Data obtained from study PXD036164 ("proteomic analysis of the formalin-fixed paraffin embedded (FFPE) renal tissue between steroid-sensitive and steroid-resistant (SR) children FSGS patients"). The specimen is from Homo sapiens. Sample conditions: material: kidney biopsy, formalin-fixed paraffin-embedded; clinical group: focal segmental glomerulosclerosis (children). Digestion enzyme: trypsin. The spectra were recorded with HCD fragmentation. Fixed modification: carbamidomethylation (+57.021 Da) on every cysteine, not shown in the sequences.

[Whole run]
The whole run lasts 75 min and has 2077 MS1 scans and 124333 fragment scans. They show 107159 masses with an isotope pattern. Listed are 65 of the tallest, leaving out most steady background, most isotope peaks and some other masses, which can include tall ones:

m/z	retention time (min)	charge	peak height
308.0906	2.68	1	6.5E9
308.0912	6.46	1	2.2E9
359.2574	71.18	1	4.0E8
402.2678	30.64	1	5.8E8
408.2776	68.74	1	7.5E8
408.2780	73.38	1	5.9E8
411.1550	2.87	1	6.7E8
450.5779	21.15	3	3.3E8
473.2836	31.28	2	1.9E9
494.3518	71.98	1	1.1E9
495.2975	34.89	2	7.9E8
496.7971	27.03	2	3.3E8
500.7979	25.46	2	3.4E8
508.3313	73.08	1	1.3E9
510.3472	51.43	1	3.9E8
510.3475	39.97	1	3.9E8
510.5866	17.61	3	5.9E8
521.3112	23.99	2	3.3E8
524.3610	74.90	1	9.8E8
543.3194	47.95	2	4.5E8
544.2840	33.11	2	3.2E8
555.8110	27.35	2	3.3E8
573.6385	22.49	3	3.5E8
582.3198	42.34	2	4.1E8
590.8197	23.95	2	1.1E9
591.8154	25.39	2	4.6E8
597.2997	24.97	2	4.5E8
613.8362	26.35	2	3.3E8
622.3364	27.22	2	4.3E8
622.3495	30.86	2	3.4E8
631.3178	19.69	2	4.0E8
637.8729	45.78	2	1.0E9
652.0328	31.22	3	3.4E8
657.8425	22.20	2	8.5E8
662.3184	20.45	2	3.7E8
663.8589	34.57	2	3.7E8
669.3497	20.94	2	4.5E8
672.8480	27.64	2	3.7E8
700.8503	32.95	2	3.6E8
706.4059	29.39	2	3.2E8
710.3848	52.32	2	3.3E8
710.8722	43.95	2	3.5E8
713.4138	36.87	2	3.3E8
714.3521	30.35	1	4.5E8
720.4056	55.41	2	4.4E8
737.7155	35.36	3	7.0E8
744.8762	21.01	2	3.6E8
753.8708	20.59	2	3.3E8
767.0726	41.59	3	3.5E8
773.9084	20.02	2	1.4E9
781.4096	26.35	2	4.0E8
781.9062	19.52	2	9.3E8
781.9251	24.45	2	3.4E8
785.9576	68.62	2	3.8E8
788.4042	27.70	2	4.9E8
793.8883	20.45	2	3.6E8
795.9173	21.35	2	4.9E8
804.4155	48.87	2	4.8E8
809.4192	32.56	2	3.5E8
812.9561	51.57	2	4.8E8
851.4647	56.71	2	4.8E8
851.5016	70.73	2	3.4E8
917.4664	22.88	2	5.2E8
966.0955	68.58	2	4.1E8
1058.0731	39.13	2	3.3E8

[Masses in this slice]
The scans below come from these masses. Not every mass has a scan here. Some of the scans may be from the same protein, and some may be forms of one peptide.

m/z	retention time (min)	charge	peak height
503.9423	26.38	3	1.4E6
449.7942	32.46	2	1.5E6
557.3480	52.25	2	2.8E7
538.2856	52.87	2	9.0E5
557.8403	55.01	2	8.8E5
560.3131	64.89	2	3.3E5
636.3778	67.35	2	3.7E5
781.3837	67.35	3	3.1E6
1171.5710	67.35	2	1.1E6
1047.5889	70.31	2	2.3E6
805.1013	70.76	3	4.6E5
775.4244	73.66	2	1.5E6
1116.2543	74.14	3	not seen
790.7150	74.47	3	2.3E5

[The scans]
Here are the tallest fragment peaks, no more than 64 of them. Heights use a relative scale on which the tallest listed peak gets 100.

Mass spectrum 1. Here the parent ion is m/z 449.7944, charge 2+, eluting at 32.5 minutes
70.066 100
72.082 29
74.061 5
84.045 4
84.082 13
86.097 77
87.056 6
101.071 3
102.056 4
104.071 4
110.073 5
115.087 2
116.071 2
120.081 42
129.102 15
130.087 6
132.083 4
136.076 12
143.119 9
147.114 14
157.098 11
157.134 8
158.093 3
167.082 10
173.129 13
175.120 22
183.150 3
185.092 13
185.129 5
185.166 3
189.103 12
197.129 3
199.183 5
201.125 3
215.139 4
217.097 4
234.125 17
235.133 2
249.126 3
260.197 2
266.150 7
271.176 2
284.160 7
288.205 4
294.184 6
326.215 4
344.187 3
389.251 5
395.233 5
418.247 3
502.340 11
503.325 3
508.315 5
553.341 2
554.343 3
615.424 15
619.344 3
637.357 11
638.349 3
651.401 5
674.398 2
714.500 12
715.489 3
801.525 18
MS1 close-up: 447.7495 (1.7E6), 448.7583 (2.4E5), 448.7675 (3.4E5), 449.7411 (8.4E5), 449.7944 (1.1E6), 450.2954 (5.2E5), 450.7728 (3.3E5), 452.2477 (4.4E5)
Hits:
- PSVLLTLR (very high, 99%)
Annotated peaks:
ion	m/z
imm P	70.07
imm V	72.08
imm T	74.06
imm L/I	86.10
a2	157.10
y1-NH3	158.09
b2-H2O	167.08
y1	175.12
b2	185.09
LT-H2O internal	197.13
LT internal	215.14
b3-H2O	266.15
y2-NH3	271.18
b3	284.16
y2	288.21
y3	389.25
y4	502.34
y5	615.42
y6	714.50
y7	801.53

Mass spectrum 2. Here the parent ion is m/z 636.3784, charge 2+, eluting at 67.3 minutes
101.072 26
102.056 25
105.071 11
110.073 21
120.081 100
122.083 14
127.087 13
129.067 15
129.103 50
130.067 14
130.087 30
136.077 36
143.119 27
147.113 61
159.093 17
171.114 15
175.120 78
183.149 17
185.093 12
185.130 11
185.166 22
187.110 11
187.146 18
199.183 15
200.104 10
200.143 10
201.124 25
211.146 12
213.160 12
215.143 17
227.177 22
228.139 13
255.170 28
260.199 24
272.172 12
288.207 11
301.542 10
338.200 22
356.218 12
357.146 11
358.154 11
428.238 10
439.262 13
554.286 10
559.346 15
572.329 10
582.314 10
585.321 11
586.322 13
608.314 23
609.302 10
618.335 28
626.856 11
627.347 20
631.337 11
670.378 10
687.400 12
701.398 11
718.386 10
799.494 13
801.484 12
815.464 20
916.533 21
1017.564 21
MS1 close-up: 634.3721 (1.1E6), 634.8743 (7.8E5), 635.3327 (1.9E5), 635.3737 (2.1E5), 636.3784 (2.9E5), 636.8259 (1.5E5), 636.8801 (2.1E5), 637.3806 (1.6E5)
Hits:
- (+27.99)-LITTQQWLIK (high, 85%)
Annotated peaks:
ion	m/z
imm Q	101.07
y1-H2O	129.10
y1-NH3	130.09
y1	147.11
imm W	159.09
a2	227.18
b2	255.17
y2	260.20
b3	356.22
b4-H2O	439.26
b5	585.32
y6	815.46
y7	916.53
y8	1017.56

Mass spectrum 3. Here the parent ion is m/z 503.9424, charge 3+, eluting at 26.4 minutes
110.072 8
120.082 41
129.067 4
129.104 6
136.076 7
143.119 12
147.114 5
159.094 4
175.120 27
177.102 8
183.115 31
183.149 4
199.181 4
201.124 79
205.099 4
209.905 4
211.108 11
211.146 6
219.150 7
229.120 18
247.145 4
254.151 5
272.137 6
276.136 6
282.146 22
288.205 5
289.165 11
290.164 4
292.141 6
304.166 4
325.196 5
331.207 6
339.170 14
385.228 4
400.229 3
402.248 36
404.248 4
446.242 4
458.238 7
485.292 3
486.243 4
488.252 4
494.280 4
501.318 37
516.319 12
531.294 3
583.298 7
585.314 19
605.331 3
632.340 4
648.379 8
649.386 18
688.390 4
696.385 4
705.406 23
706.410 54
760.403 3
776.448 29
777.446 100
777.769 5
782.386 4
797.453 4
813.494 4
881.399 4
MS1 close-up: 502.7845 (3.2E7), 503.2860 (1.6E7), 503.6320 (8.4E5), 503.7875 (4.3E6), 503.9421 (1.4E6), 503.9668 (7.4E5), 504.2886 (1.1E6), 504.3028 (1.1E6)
Hits:
- VFK(+14.02)TDM(+15.99)ELEVLR (very low, 30%)
- VFKTD(+14.02)M(+15.99)ELEVLR (very low, 5%)
The doubt is over which residue is modified.
Annotated peaks (first sequence):
ion	m/z
imm F	120.08
y1	175.12
a2	219.15
b2	247.15
y2	288.21
y4	516.32
b5	605.33
y10(2+)	632.34
b7	881.40

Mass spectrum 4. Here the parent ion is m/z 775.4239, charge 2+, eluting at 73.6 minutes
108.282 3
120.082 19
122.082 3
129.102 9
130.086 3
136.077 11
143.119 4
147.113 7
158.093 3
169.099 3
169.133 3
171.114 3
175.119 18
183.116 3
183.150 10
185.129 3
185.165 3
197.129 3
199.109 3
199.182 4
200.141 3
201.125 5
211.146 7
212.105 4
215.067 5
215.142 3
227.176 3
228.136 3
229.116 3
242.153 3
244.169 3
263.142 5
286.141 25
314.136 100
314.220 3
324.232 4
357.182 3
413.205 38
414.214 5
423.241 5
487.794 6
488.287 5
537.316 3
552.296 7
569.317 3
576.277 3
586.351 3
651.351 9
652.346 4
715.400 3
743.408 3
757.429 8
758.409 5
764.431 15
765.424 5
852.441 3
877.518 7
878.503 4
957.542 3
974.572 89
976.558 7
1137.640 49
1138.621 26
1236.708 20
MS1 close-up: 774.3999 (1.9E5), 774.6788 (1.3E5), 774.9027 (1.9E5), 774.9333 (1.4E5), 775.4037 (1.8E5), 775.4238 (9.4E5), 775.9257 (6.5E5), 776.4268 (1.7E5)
Hits:
- (+27.99)-DAVVYPILVEFTR (high, 85%)
Annotated peaks:
ion	m/z
imm F	120.08
imm Y	136.08
AV-CO internal	143.12
y1-NH3	158.09
AV internal	171.11
y1	175.12
PI-CO internal	183.15
IL-CO internal	199.18
PI internal	211.15
b2	215.07
IL internal	227.18
VY internal	263.14
a3	286.14
b3	314.14
PIL internal	324.23
b4	413.21
y3	423.24
y8(2+)	487.79
y9(2+)	569.32
b5	576.28
y5	651.35
y6	764.43
y7	877.52
y8-NH3	957.54
y8	974.57
y9	1137.64
y10	1236.71

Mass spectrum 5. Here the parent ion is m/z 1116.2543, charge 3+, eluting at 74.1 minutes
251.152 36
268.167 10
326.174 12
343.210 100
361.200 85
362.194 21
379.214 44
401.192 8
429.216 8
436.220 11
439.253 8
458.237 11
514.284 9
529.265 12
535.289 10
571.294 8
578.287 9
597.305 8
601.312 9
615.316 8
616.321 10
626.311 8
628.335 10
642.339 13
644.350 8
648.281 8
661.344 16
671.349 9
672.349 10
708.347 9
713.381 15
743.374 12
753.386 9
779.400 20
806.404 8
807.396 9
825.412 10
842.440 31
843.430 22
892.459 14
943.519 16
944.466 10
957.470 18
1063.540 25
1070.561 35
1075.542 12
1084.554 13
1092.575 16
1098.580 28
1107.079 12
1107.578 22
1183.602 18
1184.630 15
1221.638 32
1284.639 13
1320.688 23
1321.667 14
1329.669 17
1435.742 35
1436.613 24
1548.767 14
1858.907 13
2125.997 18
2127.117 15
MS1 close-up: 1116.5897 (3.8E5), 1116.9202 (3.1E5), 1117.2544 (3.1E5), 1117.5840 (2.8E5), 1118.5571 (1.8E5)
Hits:
- HLQPGM(+15.99)VLTVEPGIYFIDHLLDEALADPAR (very high, 99%)
Annotated peaks:
ion	m/z
b2	251.15
PGI internal	268.17
VEP internal	326.17
y3	343.21
b3-H2O	361.20
b3	379.21
y4	458.24
y5	529.27
PGM(+15.99)VLT internal	615.32
b6-CH4SO	616.32
y7	713.38
b7	779.40
y8-NH3	825.41
y8	842.44
b8	892.46
y9	957.47
y19(2+)	1063.54
y10	1070.56
b10-NH3	1075.54
b10	1092.58
b11	1221.64
y12	1320.69
y13	1435.74
y28(2+)	1548.77
y16	1858.91

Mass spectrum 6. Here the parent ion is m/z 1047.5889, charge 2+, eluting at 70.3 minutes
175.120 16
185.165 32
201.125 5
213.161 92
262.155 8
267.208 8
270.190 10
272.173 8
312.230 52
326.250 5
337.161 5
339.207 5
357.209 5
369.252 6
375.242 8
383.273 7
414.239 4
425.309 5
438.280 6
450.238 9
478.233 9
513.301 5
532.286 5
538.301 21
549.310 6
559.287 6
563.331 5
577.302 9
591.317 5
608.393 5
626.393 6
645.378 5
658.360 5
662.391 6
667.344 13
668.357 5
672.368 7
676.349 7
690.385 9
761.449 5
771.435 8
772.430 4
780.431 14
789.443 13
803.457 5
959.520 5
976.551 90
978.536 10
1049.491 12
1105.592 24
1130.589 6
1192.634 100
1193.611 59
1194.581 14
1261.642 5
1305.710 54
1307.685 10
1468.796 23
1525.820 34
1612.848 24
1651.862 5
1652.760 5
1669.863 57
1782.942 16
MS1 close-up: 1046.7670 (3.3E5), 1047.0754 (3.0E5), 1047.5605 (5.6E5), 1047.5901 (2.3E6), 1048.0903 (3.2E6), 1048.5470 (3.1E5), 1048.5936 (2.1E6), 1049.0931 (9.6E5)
Hits:
- VLVLGSGYISEPVLEYLSR (very high, 99%)
Annotated peaks:
ion	m/z
y1	175.12
a2	185.17
IS internal	201.13
b2	213.16
y2	262.16
b3	312.23
y3	375.24
b4	425.31
y4	538.30
b7-H2O	608.39
b7	626.39
y5	667.34
b8-H2O	771.44
y6	780.43
b8	789.44
y8-NH3	959.52
y8	976.55
y9	1105.59
y10	1192.63
y11	1305.71
y12	1468.80
y13	1525.82
y14	1612.85
y15-H2O	1651.86
y15	1669.86
y16	1782.94

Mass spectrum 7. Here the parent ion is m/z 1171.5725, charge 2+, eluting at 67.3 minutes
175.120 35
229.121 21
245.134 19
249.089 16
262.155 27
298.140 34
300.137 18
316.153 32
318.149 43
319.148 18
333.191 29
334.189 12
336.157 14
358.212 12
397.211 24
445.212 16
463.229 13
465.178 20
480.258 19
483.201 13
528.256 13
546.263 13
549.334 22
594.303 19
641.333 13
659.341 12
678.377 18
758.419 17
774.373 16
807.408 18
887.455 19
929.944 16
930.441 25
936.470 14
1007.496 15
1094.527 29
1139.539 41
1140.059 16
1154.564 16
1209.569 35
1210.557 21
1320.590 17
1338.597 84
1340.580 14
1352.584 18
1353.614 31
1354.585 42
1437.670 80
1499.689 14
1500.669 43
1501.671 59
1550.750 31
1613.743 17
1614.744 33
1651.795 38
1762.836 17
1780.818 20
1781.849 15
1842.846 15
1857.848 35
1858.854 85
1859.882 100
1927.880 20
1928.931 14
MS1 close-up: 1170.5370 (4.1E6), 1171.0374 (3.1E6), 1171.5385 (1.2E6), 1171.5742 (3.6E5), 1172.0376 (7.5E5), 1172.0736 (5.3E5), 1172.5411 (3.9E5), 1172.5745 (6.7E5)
Hits:
- VESVFETLVEDSAEEESTLTK (very high, 99%)
Annotated peaks:
ion	m/z
b2	229.12
b3-H2O	298.14
b3	316.15
b4-H2O	397.21
y5	549.33
y6	678.38
b7-H2O	774.37
y7	807.41
b8-H2O	887.46
y8	936.47
y9	1007.50
y10	1094.53
y11	1209.57
y12-H2O	1320.59
y12	1338.60
y13	1437.67
y14	1550.75
y15	1651.80
y16-H2O	1762.84
y16	1780.82
y17	1927.88

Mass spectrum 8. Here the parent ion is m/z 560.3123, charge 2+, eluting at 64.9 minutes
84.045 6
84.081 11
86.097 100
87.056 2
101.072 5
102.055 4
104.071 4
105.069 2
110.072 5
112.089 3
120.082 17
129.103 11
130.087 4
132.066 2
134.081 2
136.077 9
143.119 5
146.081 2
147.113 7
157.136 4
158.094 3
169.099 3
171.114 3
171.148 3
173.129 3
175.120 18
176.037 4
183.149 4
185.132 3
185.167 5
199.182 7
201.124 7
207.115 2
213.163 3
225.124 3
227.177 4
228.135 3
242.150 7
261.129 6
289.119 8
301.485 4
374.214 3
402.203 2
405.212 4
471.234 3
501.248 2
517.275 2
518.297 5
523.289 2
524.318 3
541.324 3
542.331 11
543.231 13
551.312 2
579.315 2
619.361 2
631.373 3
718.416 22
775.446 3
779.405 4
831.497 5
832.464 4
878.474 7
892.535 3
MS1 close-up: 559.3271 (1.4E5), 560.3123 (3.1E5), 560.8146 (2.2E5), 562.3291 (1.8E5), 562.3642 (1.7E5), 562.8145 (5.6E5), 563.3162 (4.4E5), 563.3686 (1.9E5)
Hits:
- (+27.99)-M(+15.99)LISILTER (high, 90%)
Annotated peaks:
ion	m/z
imm E-H2O	84.05
imm L/I	86.10
imm E	102.06
imm R-NH3	112.09
y1-NH3	158.09
IS-CO internal	173.13
y1	175.12
b1	176.04
LI-CO internal	199.18
IS internal	201.12
b2-CH4SO	225.12
LI internal	227.18
a2	261.13
b2	289.12
a3	374.21
b3	402.20
y3	405.21
b4-H2O	471.23
y4	518.30
precursor-H2O(2+)	551.31
y5	631.37
y6	718.42
y7	831.50

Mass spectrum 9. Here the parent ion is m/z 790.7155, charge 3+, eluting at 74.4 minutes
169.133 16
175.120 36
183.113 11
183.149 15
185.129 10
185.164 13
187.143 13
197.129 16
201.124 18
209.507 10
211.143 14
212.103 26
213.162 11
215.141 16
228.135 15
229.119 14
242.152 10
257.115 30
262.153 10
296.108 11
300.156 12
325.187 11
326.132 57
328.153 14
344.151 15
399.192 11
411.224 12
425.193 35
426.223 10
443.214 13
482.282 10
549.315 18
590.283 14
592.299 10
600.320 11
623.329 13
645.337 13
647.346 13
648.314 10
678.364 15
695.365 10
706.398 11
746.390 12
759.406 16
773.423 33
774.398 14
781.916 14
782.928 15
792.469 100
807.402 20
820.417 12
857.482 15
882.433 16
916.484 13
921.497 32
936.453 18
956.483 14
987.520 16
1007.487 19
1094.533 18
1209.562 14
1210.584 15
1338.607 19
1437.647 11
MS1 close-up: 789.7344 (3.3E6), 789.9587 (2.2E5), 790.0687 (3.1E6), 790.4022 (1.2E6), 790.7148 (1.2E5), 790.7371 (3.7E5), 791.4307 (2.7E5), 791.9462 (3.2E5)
Compared with scan 7, this peptide measures about 27.99 Da heavier. Recurring here: scan 7's y6, y7, y8, y9, y10, y11, y12 and y13. Moved by the same mass: that scan's b2 to 257.12, b3 to 344.15.
Hits:
- (+27.99)-VESVFETLVEDSAEEESTLTK (high, 90%)
Annotated peaks:
ion	m/z
a2	229.12
b2	257.12
b3-H2O	326.13
b3	344.15
b4	443.21
y5	549.32
b5	590.28
y6	678.36
y7	807.40
y8	936.45
y9	1007.49
y10	1094.53
y11	1209.56
y12	1338.61
y13	1437.65

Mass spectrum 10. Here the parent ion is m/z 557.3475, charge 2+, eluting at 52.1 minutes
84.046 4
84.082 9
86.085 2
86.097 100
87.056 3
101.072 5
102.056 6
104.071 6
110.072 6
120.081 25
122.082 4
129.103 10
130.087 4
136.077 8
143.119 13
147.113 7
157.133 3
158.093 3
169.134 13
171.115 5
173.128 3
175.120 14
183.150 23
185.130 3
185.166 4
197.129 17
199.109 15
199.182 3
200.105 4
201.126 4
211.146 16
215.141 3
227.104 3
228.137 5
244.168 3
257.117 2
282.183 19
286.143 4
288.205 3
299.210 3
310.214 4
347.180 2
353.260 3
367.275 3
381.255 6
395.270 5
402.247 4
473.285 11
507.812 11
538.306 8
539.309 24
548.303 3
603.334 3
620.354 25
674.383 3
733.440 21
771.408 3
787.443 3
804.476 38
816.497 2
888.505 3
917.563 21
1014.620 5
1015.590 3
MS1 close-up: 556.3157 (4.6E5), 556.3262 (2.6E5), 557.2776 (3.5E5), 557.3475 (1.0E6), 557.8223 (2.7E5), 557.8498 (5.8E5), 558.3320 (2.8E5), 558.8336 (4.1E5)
Hits:
- VPLALFALNR (very high, 99%)
Annotated peaks:
ion	m/z
imm L/I	86.10
imm N	87.06
imm F	120.08
LA-CO internal	157.13
y1-NH3	158.09
a2	169.13
y1	175.12
PL-CO internal	183.15
LA internal	185.13
b2	197.13
PL internal	211.15
LN internal	228.14
PLA internal	282.18
b3	310.21
b4	381.26
PLAL internal	395.27
y3	402.25
y4	473.29
y9(2+)	507.81
y5	620.35
y6	733.44
y7-NH3	787.44
y7	804.48
y8	917.56
y9	1014.62

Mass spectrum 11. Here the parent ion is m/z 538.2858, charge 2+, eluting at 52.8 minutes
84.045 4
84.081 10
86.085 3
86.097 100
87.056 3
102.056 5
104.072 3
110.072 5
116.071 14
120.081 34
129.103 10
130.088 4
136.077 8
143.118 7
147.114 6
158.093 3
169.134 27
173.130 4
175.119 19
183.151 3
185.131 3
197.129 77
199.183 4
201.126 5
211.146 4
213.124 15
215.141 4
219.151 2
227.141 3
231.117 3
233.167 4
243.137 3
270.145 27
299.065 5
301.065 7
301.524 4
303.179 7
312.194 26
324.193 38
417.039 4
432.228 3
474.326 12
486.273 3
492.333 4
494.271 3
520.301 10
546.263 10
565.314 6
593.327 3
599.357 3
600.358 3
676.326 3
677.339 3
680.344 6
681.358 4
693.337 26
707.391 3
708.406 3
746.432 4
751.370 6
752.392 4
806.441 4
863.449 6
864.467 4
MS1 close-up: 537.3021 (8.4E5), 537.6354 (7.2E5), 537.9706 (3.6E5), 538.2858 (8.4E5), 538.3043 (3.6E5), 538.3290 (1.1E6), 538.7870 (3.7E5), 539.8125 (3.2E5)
Hits:
- (+27.99)-LAGLFNEQR (high, 85%)
Annotated peaks:
ion	m/z
imm E-H2O	84.05
imm L/I	86.10
imm N	87.06
imm E	102.06
imm F	120.08
y1-NH3	158.09
y1	175.12
a2	185.13
b2	213.12
b3	270.15
y2	303.18
y3	432.23
y4	546.26
y5	693.34
y7	863.45

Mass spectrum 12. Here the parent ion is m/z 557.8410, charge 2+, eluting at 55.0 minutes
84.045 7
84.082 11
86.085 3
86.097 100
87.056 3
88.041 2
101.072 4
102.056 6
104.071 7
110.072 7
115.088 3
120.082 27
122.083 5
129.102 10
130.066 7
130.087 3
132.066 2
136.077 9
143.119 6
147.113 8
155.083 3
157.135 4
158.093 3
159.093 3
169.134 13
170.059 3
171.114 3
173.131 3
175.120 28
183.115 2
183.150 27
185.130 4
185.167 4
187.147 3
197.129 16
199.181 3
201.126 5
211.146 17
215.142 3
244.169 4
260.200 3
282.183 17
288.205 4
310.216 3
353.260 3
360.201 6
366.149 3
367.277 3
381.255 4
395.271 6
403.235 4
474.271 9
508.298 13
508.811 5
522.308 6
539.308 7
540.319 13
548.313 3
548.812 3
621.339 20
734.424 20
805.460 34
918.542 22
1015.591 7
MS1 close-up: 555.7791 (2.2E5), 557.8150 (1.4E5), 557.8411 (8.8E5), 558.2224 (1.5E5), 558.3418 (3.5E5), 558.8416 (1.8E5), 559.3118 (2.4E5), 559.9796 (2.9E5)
Compared with scan 10, the neutral mass is about 0.99 Da heavier. The peaks in common include that scan's b2, b3, b4 and y1. Shifted by that mass: scan 10's y3 to 403.24, y4 to 474.27, y5 to 621.34, y6 to 734.42, y7 to 805.46.
Hits:
- VPLALFALN(+0.98)R (very high, 98%)
Annotated peaks:
ion	m/z
imm L/I	86.10
imm F	120.08
LA-CO internal	157.14
y1-NH3	158.09
a2	169.13
y1	175.12
PL-CO internal	183.15
LA internal	185.13
b2	197.13
PL internal	211.15
PLA internal	282.18
b3	310.22
b4	381.26
y3	403.24
y4	474.27
y9(2+)	508.30
y5	621.34
y6	734.42
y7	805.46
y8	918.54
y9	1015.59

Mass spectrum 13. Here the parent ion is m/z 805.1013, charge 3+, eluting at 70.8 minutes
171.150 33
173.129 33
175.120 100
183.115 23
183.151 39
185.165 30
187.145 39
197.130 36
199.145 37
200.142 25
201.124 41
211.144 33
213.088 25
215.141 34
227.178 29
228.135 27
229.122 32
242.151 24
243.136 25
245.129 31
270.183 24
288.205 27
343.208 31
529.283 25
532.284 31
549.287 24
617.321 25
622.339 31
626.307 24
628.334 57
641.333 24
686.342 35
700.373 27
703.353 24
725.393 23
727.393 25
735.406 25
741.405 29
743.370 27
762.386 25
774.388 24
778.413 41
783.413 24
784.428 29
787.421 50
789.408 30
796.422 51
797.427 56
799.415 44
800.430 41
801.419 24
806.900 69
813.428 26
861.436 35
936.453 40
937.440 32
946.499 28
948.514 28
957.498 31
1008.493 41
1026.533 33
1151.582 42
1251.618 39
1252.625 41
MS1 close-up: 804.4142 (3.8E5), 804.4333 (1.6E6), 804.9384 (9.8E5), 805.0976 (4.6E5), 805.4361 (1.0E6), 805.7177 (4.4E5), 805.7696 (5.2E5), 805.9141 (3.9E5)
Hits:
- VVAFGQWAGVAGMINILHGM(+15.99)GLR (high, 90%)
Annotated peaks:
ion	m/z
a2	171.15
y1	175.12
b2	199.15
b3	270.18
y2	288.21
y5	549.29
y6-CH4SO	622.34
y6	686.34
y7	799.42
y16(2+)	813.43
y9	1026.53

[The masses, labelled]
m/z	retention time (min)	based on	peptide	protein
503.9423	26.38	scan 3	VFK(+14.02)TDM(+15.99)ELEVLR (only a guess)	PEPD, if the peptide is right
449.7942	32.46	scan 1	PSVLLTLR	PEPD
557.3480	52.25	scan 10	VPLALFALNR	PEPD
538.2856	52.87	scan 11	(+27.99)-LAGLFNEQR	HYOU1
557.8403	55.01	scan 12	VPLALFALN(+0.98)R	PEPD
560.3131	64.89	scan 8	(+27.99)-M(+15.99)LISILTER	ANXA3
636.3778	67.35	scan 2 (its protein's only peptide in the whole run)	(+27.99)-LITTQQWLIK	MT-ATP6 (rests on one peptide)
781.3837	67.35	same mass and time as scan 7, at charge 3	VESVFETLVEDSAEEESTLTK	HYOU1
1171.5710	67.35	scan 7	VESVFETLVEDSAEEESTLTK	HYOU1
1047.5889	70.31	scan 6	VLVLGSGYISEPVLEYLSR	AASS
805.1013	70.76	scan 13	VVAFGQWAGVAGMINILHGM(+15.99)GLR	AASS
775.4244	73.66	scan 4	(+27.99)-DAVVYPILVEFTR	HYOU1
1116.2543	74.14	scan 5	HLQPGM(+15.99)VLTVEPGIYFIDHLLDEALADPAR	PEPD
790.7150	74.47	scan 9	(+27.99)-VESVFETLVEDSAEEESTLTK	HYOU1

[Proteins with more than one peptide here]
- Scans 1, 5, 10 and 12: 3 peptides of Xaa-Pro dipeptidase (PEPD, P12955). These scans cover residues 18-27, 141-148 and 402-431 of its 493 residues. Scan 3 may belong here too.
- Scans 4, 7, 9 and 11: 3 peptides of Hypoxia up-regulated protein 1 (HYOU1, Q9Y4L1). These scans cover residues 283-291, 439-451 and 556-576 of its 999 residues.
- Scans 6 and 13: 2 peptides of Alpha-aminoadipic semialdehyde synthase, mitochondrial (AASS, Q9UDR5). These scans cover residues 147-169 and 483-501 of its 926 residues.